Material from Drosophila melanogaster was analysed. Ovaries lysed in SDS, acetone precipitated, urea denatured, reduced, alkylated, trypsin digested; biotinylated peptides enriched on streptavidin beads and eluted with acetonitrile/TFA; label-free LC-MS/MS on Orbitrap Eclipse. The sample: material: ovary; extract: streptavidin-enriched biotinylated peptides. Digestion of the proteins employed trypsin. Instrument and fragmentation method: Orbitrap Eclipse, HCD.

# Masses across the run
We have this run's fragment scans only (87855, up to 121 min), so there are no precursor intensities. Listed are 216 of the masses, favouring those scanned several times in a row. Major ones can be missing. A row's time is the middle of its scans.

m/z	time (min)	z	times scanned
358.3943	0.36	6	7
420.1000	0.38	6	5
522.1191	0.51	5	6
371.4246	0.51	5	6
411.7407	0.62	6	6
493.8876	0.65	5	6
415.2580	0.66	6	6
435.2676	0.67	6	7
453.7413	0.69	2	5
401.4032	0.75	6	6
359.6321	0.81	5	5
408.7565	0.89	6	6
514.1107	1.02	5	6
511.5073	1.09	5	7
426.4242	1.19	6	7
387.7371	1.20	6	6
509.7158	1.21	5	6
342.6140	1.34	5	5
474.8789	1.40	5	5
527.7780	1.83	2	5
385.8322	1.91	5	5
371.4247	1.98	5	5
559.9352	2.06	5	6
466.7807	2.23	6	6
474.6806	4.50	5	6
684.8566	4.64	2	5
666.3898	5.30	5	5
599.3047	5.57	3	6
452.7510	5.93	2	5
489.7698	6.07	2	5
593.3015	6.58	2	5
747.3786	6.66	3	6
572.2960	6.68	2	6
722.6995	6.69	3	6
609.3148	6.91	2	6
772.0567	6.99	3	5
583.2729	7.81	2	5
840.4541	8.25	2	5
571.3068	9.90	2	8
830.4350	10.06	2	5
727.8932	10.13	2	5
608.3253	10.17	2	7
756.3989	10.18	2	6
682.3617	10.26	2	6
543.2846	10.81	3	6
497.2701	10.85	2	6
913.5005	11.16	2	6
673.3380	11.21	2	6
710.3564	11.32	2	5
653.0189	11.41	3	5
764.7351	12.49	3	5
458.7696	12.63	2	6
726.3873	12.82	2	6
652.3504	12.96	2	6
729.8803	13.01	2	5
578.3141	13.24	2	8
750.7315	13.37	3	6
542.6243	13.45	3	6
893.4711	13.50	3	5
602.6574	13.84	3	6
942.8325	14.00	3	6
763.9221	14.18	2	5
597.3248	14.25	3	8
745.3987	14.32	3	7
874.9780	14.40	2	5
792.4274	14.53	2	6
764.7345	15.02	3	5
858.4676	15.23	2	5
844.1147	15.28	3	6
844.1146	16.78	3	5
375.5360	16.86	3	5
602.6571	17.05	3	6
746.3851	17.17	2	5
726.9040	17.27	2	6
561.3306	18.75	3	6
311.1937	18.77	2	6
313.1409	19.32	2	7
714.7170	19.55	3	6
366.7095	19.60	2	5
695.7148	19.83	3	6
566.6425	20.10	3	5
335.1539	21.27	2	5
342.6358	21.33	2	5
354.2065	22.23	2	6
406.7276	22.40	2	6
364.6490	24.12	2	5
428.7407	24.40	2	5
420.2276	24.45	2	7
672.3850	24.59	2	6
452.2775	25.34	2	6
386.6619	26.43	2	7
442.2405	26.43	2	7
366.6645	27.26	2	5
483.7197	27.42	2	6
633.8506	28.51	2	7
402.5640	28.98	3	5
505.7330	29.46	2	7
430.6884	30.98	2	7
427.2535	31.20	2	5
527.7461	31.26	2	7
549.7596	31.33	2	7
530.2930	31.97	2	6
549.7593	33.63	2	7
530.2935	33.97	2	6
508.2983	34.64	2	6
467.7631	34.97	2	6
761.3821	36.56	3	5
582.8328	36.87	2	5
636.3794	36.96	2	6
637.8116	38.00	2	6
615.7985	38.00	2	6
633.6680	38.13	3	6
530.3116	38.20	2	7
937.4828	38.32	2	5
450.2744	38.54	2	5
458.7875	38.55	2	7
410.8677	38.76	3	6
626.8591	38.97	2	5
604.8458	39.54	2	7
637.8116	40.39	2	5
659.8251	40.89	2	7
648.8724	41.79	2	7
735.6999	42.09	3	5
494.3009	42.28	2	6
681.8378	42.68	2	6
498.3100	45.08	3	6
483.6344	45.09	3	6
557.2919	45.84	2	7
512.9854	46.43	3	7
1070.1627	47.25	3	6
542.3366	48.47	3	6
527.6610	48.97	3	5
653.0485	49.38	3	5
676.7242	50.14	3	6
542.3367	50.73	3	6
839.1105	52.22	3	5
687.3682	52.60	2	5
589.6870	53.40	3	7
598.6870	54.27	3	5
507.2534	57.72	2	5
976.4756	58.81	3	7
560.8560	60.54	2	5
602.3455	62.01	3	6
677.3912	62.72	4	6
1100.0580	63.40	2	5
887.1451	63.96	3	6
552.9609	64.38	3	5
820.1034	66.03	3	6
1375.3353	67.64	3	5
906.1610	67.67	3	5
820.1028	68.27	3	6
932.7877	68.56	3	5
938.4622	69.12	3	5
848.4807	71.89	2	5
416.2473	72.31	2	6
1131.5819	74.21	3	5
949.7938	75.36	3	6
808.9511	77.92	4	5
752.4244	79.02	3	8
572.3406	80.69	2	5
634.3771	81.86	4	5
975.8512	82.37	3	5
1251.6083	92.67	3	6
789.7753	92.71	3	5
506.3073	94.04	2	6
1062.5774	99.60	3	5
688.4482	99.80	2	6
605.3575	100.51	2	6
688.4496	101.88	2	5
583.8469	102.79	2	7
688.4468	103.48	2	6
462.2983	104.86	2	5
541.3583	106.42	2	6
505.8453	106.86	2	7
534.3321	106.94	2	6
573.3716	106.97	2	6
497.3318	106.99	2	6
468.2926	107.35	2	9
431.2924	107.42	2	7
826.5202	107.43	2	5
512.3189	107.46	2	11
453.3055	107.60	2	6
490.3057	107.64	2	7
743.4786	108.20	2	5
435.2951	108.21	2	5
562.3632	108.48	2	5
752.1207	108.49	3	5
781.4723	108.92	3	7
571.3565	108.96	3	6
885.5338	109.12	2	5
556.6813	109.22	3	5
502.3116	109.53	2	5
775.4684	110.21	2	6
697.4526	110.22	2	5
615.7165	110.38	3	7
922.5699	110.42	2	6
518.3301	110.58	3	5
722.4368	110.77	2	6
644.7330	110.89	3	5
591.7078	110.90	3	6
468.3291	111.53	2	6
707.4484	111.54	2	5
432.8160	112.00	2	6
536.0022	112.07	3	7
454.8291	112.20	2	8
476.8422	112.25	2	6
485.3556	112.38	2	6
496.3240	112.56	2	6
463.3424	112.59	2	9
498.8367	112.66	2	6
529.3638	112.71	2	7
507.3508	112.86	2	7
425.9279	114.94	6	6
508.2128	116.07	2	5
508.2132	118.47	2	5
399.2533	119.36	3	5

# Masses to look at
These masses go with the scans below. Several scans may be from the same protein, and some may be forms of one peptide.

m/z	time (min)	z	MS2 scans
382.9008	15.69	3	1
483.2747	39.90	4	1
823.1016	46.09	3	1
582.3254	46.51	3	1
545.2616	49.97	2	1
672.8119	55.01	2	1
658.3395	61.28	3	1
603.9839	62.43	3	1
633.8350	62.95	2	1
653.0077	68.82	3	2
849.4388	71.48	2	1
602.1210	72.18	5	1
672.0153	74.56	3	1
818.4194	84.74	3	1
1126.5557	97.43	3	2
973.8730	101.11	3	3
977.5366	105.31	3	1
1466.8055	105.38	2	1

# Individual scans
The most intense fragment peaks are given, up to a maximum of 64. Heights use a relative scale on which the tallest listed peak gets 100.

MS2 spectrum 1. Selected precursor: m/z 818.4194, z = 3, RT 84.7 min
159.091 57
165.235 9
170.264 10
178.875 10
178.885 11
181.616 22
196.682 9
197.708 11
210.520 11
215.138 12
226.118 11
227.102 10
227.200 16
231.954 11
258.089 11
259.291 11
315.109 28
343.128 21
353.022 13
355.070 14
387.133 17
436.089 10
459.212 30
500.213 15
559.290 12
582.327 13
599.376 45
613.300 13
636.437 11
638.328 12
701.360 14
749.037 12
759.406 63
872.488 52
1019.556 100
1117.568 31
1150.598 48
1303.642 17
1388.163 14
Interpretation: IKGPQYLEGMWMFIC(cam)PELLK
Confidence: 90%
From: FI07923p (Karybeta3, Q9VN44)
Peak assignments:
1019.56 → y8
759.41 → y6
159.09 → imm(W)
872.49 → y7
1150.60 → y9
599.38 → y5
1117.57 → b10
1303.64 → b11
387.13 → internal-C(cam)PE
500.21 → internal-IC(cam)PE
559.29 → b10++
226.12 → internal-PQ
258.09 → internal-C(cam)P
227.10 → internal-PE

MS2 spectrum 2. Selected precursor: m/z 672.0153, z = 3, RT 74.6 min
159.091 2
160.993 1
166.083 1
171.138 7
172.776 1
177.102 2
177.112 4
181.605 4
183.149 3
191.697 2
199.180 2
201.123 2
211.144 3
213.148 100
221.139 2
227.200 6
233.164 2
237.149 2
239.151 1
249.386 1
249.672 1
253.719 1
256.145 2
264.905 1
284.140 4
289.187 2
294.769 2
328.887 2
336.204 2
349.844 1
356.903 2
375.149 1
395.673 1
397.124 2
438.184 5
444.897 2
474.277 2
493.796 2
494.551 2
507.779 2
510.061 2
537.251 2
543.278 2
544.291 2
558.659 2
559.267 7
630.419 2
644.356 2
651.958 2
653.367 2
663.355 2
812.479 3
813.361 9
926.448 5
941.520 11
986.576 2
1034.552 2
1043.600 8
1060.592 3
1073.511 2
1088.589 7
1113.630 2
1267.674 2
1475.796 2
Interpretation: (cam)-FLRPQLEFIFEVC(cam)MK
Confidence: 65%
Next best: another sequence or form, probability 35%
From: FI07923p (Karybeta3, Q9VN44), if the peptide is right
Peak assignments:
941.52 → b7
813.36 → y6
1088.59 → b8
926.45 → y7
438.18 → y3
812.48 → b6
1060.59 → a8
537.25 → y4
177.10 → a1
1073.51 → y8
474.28 → b3

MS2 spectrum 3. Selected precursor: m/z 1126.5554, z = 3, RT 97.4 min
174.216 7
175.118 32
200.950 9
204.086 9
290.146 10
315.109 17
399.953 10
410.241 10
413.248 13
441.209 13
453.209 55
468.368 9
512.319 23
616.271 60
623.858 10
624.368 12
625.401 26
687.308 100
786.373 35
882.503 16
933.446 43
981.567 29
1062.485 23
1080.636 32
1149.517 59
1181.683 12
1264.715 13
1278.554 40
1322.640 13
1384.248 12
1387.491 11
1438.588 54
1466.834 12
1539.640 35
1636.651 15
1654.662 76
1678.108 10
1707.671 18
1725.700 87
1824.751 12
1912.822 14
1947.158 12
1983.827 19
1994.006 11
Interpretation: GNKLVLEQVVTTIASVADTC(cam)ESEFVAYYDR
Confidence: 99%
From: FI07923p (Karybeta3, Q9VN44)
Peak assignments:
687.31 → y5
1725.70 → y14
1654.66 → y13
616.27 → y4
1149.52 → y9
453.21 → y3
1438.59 → y11
933.45 → y7
1278.55 → y10
786.37 → y6
1539.64 → y12
175.12 → y1
1080.64 → b10
981.57 → b9
625.40 → b6
1062.49 → y8
512.32 → b5
882.50 → b8
1636.65 → y13-H2O
413.25 → b4
1264.72 → b12-H2O
1824.75 → y15
1181.68 → b11
290.15 → y2

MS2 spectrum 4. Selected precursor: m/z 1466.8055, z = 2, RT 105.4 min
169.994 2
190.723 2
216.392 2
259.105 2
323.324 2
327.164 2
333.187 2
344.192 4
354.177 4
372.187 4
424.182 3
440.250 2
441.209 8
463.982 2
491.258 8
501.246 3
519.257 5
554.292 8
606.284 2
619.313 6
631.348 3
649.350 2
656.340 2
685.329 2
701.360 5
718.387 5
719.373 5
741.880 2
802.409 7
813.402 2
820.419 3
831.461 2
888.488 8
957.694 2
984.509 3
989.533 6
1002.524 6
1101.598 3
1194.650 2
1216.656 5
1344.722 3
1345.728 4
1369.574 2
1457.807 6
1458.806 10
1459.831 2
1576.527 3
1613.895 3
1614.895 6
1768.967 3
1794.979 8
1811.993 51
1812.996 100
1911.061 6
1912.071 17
Interpretation: SGGGLFSLTSLVPTGVLQNITGIVQSATGR selected as M+2
Confidence: 99%
From: LD21067p (PAPLA1, Q9VLS7)
Peak assignments:
1813.00 → y18 isotope
1811.99 → y18
1912.07 → y19 isotope
1458.81 → y14 isotope
491.26 → y5
888.49 → y9
1794.98 → y18-NH3
802.41 → b9-H2O
989.53 → y10
619.31 → y6
1002.52 → b11-H2O
1614.90 → y16 isotope
1911.06 → y19
1457.81 → y14
718.39 → y7
1216.66 → b13
719.37 → b8
519.26 → b6
701.36 → b8-H2O
1345.73 → y13 isotope
372.19 → b5
354.18 → b5-H2O
344.19 → a5
1613.90 → y16
501.25 → b6-H2O
820.42 → b9
1101.60 → b12-H2O
1344.72 → y13
606.28 → b7
333.19 → y3
831.46 → y8
259.11 → b4

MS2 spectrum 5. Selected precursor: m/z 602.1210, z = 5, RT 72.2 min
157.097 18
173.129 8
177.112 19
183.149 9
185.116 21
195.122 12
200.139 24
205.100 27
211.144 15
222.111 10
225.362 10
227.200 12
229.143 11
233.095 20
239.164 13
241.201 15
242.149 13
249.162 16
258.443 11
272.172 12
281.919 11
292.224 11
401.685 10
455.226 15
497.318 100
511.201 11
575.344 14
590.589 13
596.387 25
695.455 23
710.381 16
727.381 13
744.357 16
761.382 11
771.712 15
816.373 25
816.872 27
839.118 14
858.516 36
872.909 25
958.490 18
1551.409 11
Interpretation: none found

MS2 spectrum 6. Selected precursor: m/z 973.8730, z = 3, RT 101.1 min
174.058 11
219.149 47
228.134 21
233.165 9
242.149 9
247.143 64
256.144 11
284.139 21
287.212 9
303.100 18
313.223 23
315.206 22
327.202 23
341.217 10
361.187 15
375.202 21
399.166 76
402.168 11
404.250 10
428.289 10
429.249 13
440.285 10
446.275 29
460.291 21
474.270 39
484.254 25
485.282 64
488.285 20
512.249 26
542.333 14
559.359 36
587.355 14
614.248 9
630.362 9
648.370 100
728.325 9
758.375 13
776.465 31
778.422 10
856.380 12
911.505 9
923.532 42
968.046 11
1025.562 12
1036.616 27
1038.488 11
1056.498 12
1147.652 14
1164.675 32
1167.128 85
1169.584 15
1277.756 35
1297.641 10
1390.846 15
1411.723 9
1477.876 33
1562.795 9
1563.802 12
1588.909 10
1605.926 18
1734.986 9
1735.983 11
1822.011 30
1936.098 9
Interpretation: VFLGGIPWDISEQSLIQIFKPFGSIK
Confidence: 99%
From: AT10306p (orb-RD, C7LAC0)
Peak assignments:
648.37 → y6
1167.13 → y20++
399.17 → internal-PWD
247.14 → b2
219.15 → a2
923.53 → y8
474.27 → b5
559.36 → a6
1277.76 → y11
1477.88 → y13
1164.68 → y10
776.47 → y7
1822.01 → y16
446.28 → a5
1036.62 → y9
512.25 → internal-IPWD
284.14 → internal-PW
228.13 → internal-LGG
375.20 → internal-FLGG
1605.93 → y14
1390.85 → y12
1147.65 → y10-NH3
587.36 → b6
1025.56 → y18++
1735.98 → y15 isotope
256.14 → internal-PW-CO
968.05 → y17++
341.22 → internal-LGGI
404.25 → y4
1588.91 → y14-NH3
911.51 → y16++
728.33 → internal-PWDISE
1734.99 → y15
630.36 → y6-H2O
242.15 → internal-IQ

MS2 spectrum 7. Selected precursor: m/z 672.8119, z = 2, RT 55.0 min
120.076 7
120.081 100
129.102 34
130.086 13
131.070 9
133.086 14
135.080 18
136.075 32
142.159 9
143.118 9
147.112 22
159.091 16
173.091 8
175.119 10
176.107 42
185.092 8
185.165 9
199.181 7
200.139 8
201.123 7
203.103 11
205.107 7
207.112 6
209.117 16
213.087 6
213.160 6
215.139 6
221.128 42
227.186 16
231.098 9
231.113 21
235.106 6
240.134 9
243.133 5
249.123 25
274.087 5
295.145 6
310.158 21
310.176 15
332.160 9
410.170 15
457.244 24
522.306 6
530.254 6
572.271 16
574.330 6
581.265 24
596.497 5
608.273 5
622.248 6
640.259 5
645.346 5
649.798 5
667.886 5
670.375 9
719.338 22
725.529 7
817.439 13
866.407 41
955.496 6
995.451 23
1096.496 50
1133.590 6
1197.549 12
Interpretation: FTTEFFDFYK
Confidence: 99%
From: FI07923p (Karybeta3, Q9VN44)
Peak assignments:
120.08 → imm(F)
1096.50 → y8
221.13 → a2
866.41 → y6
129.10 → y1-H2O
136.08 → imm(Y)
249.12 → b2
457.24 → y3
995.45 → y7
719.34 → y5
147.11 → y1
231.11 → b2-H2O
572.27 → y4
310.18 → y2
410.17 → internal-FFD
130.09 → y1-NH3
1197.55 → y9
203.10 → internal-TT
332.16 → b3-H2O
231.10 → internal-TE
185.09 → internal-TT-H2O
213.09 → internal-TE-H2O
295.15 → internal-FF
608.27 → b5-H2O

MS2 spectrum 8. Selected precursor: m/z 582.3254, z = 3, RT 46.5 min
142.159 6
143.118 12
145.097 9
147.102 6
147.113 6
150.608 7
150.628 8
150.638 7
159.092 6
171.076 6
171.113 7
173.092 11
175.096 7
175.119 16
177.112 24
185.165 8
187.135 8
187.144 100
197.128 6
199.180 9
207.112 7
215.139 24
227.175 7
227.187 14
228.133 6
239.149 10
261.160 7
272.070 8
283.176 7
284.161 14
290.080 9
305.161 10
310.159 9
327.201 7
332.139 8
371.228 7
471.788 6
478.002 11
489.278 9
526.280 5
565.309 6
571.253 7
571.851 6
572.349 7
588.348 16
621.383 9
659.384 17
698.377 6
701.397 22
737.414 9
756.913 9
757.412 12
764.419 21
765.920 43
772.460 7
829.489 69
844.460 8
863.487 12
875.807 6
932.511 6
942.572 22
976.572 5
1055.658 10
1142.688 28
Interpretation: TIEC(cam)VSLIGLAVGREK
Confidence: 99%
From: FI07923p (Karybeta3, Q9VN44)
Peak assignments:
187.14 → a2
829.49 → y8
765.92 → y14++
1142.69 → y11
215.14 → b2
942.57 → y9
701.40 → y13++
659.38 → y6
588.35 → y5
757.41 → y14-NH3++
143.12 → internal-IG-CO
1055.66 → y10
621.38 → y12++
199.18 → internal-LI-CO
489.28 → y4
290.08 → internal-EC(cam)
756.91 → y14-H2O++
272.07 → internal-EC(cam)-H2O
171.11 → internal-IG
572.35 → y11++ isotope
227.18 → internal-LI
371.23 → internal-SLIG
147.11 → y1
571.85 → y11++
471.79 → y9++
197.13 → b2-H2O
228.13 → internal-AVG

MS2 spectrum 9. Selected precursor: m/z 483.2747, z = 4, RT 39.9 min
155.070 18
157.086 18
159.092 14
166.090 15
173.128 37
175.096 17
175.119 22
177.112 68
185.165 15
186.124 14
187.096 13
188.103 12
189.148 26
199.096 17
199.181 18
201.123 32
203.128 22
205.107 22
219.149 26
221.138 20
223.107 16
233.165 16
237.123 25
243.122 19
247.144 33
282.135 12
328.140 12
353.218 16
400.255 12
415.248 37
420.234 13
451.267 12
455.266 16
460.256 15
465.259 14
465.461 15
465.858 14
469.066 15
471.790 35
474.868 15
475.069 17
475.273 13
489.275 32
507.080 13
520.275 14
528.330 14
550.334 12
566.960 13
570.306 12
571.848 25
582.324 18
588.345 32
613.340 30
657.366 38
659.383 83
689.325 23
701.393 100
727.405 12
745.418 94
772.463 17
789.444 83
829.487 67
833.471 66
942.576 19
Against scan 8, the neutral mass is about 185.12 Da heavier. Shared peaks include scan 8's y4, y5, y6, y8, y9, y9++, y11++ and y13++. Shifted by that mass: scan 8's b2 to 400.26 (b4 here).
Interpretation: GKTIEC(cam)VSLIGLAVGREK
Confidence: 99%
From: FI07923p (Karybeta3, Q9VN44)
Peak assignments:
701.39 → y13++
659.38 → y6
829.49 → y8
415.25 → y8++
471.79 → y9++
588.35 → y5
489.28 → y4
571.85 → y11++
689.33 → b6
942.58 → y9
582.32 → y16+++
772.46 → y7
186.12 → b2
528.33 → y10++
400.26 → b4

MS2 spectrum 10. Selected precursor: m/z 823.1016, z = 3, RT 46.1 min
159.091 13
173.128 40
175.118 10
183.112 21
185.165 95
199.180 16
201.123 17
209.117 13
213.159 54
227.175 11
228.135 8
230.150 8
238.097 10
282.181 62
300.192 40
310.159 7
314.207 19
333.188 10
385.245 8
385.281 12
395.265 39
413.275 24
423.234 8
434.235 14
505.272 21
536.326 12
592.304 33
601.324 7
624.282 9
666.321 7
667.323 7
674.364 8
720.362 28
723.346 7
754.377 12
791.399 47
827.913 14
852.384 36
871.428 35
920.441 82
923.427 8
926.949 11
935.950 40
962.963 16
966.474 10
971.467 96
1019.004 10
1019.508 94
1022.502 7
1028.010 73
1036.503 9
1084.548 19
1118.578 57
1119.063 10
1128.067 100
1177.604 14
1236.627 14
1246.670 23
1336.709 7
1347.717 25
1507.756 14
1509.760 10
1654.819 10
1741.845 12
Interpretation: IVSIIAESFC(cam)TKVVEAQSATGTR
Confidence: 99%
From: FI07923p (Karybeta3, Q9VN44)
Peak assignments:
1128.07 → y21++
971.47 → y18++
185.17 → a2
1019.51 → y10
920.44 → y9
1028.01 → y19++
282.18 → b3-H2O
1118.58 → y11
213.16 → b2
791.40 → y8
173.13 → internal-SI-CO
935.95 → y17++
300.19 → b3
395.27 → b4-H2O
871.43 → y16++
592.30 → y6
720.36 → y7
1347.72 → y13
413.28 → b4
1246.67 → y12
505.27 → y5
183.11 → internal-SI-H2O
1084.55 → y20++
314.21 → internal-SII
201.12 → internal-SI
962.96 → y18-NH3++
199.18 → internal-II-CO
1507.76 → y14
1177.60 → y22++
434.24 → y4
827.91 → y15++
754.38 → y14++
1741.85 → y16
385.28 → a4
926.95 → y17-H2O++
227.18 → internal-II
333.19 → y3
175.12 → y1
1654.82 → y15
1119.06 → y21-H2O++
1019.00 → y19-H2O++
385.25 → internal-SIIA
674.36 → y13++
230.15 → internal-TK

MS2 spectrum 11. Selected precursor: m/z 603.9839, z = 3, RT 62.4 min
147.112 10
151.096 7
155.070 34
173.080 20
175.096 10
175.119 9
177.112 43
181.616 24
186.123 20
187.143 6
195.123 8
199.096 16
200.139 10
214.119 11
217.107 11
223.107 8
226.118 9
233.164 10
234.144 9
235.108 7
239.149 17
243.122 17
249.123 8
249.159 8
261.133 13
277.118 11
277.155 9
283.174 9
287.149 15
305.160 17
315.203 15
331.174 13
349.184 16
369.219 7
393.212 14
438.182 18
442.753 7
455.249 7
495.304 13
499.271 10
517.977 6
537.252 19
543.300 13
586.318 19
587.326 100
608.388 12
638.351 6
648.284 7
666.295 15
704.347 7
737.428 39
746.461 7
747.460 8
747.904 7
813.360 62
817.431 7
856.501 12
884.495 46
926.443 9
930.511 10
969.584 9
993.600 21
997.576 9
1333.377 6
Interpretation: LRPQLEFIFEVC(cam)MK
Confidence: 99%
From: FI07923p (Karybeta3, Q9VN44)
Peak assignments:
813.36 → y6
884.50 → b7
737.43 → b6
537.25 → y4
438.18 → y3
239.15 → b4-H2O++
666.30 → y5
495.30 → b4
608.39 → b5
856.50 → a7
147.11 → y1
926.44 → y7
175.12 → b3-H2O++
997.58 → b8
969.58 → a8
648.28 → y5-H2O
442.75 → b7++
369.22 → b6++

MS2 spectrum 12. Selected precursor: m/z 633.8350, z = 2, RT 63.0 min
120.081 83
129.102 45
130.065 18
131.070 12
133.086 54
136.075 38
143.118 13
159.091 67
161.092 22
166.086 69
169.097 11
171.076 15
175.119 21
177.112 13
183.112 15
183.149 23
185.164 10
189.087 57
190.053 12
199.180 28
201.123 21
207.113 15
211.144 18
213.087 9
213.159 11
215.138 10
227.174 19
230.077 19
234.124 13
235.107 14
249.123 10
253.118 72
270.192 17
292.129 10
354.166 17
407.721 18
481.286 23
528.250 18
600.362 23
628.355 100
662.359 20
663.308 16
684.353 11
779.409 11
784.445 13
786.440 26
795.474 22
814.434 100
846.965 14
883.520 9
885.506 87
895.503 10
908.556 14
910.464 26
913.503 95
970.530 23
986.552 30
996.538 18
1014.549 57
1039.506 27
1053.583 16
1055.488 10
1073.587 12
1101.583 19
Interpretation: RIPNFWVTSF
Confidence: 99%
From: Protein SET (Set, P53997)
Peak assignments:
814.43 → b6
628.36 → b5
913.50 → b7
885.51 → a7
120.08 → imm(F)
253.12 → y2
166.09 → y1
159.09 → imm(W)
189.09 → internal-TS
1014.55 → b8
986.55 → a8
786.44 → a6
481.29 → b4
600.36 → a5
183.15 → internal-IP-CO
161.09 → internal-TS-CO
201.12 → internal-VT
1101.58 → b9
996.54 → b8-H2O
407.72 → b6++
211.14 → internal-IP
354.17 → y3
270.19 → b2
171.08 → internal-TS-H2O
183.11 → internal-VT-H2O
235.11 → y2-H2O
1073.59 → a9

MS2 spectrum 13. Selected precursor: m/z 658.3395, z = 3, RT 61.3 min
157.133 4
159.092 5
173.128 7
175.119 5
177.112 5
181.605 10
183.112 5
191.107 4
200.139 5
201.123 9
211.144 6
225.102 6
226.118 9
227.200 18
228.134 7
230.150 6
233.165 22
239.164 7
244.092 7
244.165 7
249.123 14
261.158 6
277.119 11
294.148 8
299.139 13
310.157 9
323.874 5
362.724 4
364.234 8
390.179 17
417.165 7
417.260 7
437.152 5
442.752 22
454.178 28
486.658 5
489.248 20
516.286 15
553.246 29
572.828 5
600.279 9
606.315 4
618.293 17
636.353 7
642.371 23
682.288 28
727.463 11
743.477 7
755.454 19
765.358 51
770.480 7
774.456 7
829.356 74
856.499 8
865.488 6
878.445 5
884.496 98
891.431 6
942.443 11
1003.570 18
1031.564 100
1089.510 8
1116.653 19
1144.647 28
Interpretation: FLRPQLEFIFEVC(cam)M(ox)K
Confidence: 99%
From: FI07923p (Karybeta3, Q9VN44)
Peak assignments:
1031.56 → b8
884.50 → b7
829.36 → y6
765.36 → y6-CH4SO
553.25 → y4
682.29 → y5
1144.65 → b9
454.18 → y3
642.37 → b5
442.75 → b7++
233.17 → a2
489.25 → y4-CH4SO
755.45 → b6
1116.65 → a9
1003.57 → a8
618.29 → y5-CH4SO
390.18 → y3-CH4SO
516.29 → b8++
277.12 → y2-NH3
727.46 → a6
942.44 → y7
226.12 → internal-PQ
1089.51 → y8
856.50 → a7
294.15 → y2
417.26 → b3
230.15 → y2-CH4SO
261.16 → b2
572.83 → b9++
878.45 → y7-CH4SO
437.15 → y3-NH3

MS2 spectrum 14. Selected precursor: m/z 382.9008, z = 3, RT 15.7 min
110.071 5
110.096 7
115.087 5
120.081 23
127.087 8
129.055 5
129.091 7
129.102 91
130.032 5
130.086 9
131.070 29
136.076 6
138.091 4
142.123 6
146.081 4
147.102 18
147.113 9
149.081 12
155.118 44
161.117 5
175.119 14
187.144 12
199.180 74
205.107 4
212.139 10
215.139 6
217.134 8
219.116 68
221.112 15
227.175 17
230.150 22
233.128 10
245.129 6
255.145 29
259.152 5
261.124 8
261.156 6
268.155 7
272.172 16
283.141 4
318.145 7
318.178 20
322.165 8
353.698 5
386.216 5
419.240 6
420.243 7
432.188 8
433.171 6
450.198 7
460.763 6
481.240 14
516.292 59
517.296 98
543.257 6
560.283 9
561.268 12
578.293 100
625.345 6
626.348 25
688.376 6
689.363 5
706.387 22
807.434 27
Interpretation: LLLTKPYGNK
Confidence: 99%
From: Protein SET (Set, P53997)
Peak assignments:
578.29 → y5
129.10 → y1-H2O
199.18 → a2
807.43 → y7
706.39 → y6
318.18 → y3
227.18 → b2
481.24 → y4
561.27 → y5-NH3
147.11 → y1
130.09 → y1-NH3
432.19 → internal-PYGN
318.15 → internal-PYG
261.16 → y2
460.76 → y8++
136.08 → imm(Y)
353.70 → y6++
689.36 → y6-NH3

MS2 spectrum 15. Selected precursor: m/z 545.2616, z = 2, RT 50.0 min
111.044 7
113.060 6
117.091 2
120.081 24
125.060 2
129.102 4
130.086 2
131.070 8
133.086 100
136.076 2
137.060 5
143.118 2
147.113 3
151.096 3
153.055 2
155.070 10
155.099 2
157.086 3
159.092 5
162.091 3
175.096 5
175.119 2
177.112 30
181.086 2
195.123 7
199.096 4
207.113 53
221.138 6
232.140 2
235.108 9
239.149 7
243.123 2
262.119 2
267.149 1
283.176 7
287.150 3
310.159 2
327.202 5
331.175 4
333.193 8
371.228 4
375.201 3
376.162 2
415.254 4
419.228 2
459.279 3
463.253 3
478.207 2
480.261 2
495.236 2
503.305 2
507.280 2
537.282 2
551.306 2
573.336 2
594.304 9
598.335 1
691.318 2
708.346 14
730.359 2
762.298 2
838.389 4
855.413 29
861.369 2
Interpretation: SFFNGGFWK
Confidence: 99%
From: Aladin (Aladin, Q9W351)
Peak assignments:
207.11 → a2
855.41 → y7
120.08 → imm(F)
708.35 → y6
235.11 → b2
594.30 → y5
333.19 → y2
159.09 → imm(W)
129.10 → y1-H2O
838.39 → y7-NH3
147.11 → y1
691.32 → y6-NH3
376.16 → internal-FNGG
262.12 → internal-GGF
480.26 → y3
478.21 → b4-H2O
537.28 → y4
130.09 → y1-NH3

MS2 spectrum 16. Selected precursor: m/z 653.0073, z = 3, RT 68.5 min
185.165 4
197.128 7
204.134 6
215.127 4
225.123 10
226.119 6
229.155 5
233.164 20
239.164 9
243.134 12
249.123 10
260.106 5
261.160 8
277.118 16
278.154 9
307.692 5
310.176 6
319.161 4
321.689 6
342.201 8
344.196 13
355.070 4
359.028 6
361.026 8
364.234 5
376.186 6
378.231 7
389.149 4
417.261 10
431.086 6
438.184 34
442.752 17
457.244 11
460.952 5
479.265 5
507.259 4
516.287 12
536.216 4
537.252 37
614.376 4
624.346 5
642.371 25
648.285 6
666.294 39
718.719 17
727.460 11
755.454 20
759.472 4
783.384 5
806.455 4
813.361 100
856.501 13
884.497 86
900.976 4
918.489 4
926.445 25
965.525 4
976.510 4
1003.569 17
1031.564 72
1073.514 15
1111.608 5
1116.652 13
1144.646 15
Compared with scan 13, the neutral mass is about 16.00 Da lighter. The peaks in common include scan 13's b3, b5, b6, b7, b7++, b8, b8++ and b9. Shifted by that mass: scan 13's y2 to 278.15, y3 to 438.18, y4 to 537.25, y5 to 666.29, y6 to 813.36.
Interpretation: FLRPQLEFIFEVC(cam)MK
Confidence: 99%
From: FI07923p (Karybeta3, Q9VN44)
Peak assignments:
813.36 → y6
884.50 → b7
1031.56 → b8
666.29 → y5
537.25 → y4
438.18 → y3
642.37 → b5
926.45 → y7
755.45 → b6
233.16 → a2
1003.57 → a8
442.75 → b7++
277.12 → internal-EF
1144.65 → b9
1073.51 → y8
1116.65 → a9
856.50 → a7
243.13 → internal-LE
516.29 → b8++
727.46 → a6
417.26 → b3
249.12 → internal-EF-CO
225.12 → internal-LE-H2O
278.15 → y2
261.16 → b2
378.23 → b6++
648.29 → y5-H2O
321.69 → b5++
226.12 → internal-PQ
376.19 → internal-FEV
260.11 → internal-VC(cam)
536.22 → internal-FEVC(cam)
389.15 → internal-EVC(cam)
614.38 → a5

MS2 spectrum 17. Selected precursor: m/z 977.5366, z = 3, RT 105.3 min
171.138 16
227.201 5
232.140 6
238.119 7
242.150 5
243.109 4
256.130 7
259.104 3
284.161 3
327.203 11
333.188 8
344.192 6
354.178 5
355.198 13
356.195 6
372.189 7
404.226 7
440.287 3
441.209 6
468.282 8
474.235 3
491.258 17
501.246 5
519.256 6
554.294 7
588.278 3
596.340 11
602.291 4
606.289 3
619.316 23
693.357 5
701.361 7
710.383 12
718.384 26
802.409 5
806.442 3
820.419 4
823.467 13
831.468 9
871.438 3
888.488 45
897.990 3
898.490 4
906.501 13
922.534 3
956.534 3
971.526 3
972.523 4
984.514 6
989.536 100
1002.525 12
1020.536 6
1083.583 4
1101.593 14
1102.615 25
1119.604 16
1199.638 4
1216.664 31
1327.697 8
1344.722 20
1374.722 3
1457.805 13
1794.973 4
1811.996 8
Interpretation: SGGGLFSLTSLVPTGVLQNITGIVQSATGR
Confidence: 99%
From: LD21067p (PAPLA1, Q9VLS7)
Peak assignments:
989.54 → y10
888.49 → y9
1216.66 → b13
718.38 → y7
1102.62 → y11
619.32 → y6
1344.72 → y13
491.26 → y5
1119.60 → b12
1101.59 → b12-H2O
906.50 → y18++
355.20 → internal-VPTG
1457.81 → y14
1002.53 → b11-H2O
596.34 → internal-PTGVLQ
831.47 → y8
468.28 → internal-PTGVL
333.19 → y3
1812.00 → y18
1327.70 → y13-NH3
701.36 → b8-H2O
256.13 → internal-PTG
372.19 → b5
404.23 → y4
238.12 → internal-PTG-H2O
344.19 → a5
356.20 → internal-LQN
519.26 → b6
232.14 → y2
1020.54 → b11
802.41 → b9-H2O
501.25 → b6-H2O
242.15 → internal-LQ
354.18 → b5-H2O
1199.64 → y12-NH3
602.29 → y6-NH3
243.11 → internal-QN
820.42 → b9
898.49 → y18-NH3++ isotope
1794.97 → y18-NH3
971.53 → prec-H2O+++
588.28 → b7-H2O
897.99 → y18-NH3++
606.29 → b7
474.24 → y5-NH3
259.10 → b4
1374.72 → b15

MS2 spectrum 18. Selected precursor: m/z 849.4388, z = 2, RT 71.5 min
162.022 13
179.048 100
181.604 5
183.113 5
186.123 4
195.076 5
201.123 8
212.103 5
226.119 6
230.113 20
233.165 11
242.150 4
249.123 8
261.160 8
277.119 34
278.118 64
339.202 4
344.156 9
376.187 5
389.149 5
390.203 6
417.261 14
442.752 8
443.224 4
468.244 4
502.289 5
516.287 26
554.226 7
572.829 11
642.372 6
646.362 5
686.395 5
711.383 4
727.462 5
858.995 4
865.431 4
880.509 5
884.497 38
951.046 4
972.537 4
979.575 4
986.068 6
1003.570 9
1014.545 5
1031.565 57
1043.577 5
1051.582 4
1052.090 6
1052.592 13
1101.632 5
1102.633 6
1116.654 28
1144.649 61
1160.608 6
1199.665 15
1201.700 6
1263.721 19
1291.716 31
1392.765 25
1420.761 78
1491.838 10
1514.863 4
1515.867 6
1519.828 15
Relative to scan 16, the neutral mass is about 259.14 Da lighter. Recurring here: that scan's b2, b3, b5, b7, b7++, b8, b8++ and b9. Shifted by that mass: that scan's y3 to 179.05 (y1 here), y4 to 278.12 (y2 here), y6 to 554.23 (y4 here).
Interpretation: FLRPQLEFIFEVC(cam)
Confidence: 99%
From: FI07923p (Karybeta3, Q9VN44)
Peak assignments:
179.05 → y1
1420.76 → b11
278.12 → y2
1144.65 → b9
1031.57 → b8
884.50 → b7
277.12 → internal-EF
1291.72 → b10
1116.65 → a9
516.29 → b8++
1392.77 → a11
1263.72 → a10
1519.83 → b12
417.26 → b3
233.17 → a2
572.83 → b9++
1491.84 → a12
1003.57 → a8
261.16 → b2
249.12 → internal-EF-CO
442.75 → b7++
554.23 → y4
390.20 → internal-LEF
226.12 → internal-PQ
642.37 → b5
389.15 → y3-H2O
1014.55 → b8-NH3
646.36 → b10++
376.19 → internal-FEV
242.15 → internal-QL
339.20 → internal-PQL
468.24 → internal-PQLE

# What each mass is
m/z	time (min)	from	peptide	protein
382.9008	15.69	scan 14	LLLTKPYGNK	Set
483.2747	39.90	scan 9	GKTIEC(cam)VSLIGLAVGREK	Karybeta3
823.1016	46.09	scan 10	IVSIIAESFC(cam)TKVVEAQSATGTR	Karybeta3
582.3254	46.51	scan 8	TIEC(cam)VSLIGLAVGREK	Karybeta3
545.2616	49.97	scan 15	SFFNGGFWK	Aladin
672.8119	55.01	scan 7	FTTEFFDFYK	Karybeta3
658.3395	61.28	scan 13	FLRPQLEFIFEVC(cam)M(ox)K	Karybeta3
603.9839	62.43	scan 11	LRPQLEFIFEVC(cam)MK	Karybeta3
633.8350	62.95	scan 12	RIPNFWVTSF	Set
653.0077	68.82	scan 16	FLRPQLEFIFEVC(cam)MK	Karybeta3
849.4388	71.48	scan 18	FLRPQLEFIFEVC(cam)	Karybeta3
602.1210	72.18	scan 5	no label	-
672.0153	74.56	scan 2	(cam)-FLRPQLEFIFEVC(cam)MK (uncertain)	Karybeta3, if the peptide is right
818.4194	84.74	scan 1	IKGPQYLEGMWMFIC(cam)PELLK	Karybeta3
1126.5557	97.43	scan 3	GNKLVLEQVVTTIASVADTC(cam)ESEFVAYYDR	Karybeta3
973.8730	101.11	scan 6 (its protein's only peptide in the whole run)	VFLGGIPWDISEQSLIQIFKPFGSIK	orb-RD (rests on one peptide)
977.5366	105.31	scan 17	SGGGLFSLTSLVPTGVLQNITGIVQSATGR	PAPLA1
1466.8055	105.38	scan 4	SGGGLFSLTSLVPTGVLQNITGIVQSATGR selected as M+2	PAPLA1

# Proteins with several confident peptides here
- Scans 1, 3, 7, 8, 9, 10, 11, 13, 16 and 18: 9 peptides of FI07923p (Karybeta3, Q9VN44). These scans cover residues 67-76, 250-264, 505-534, 556-573, 737-756 and 1040-1062 of its 1105 residues. Scan 2 may belong here too.
- Scans 12 and 14: 2 peptides of Protein SET (Set, P53997). These scans cover residues 78-87 and 176-185 of its 269 residues.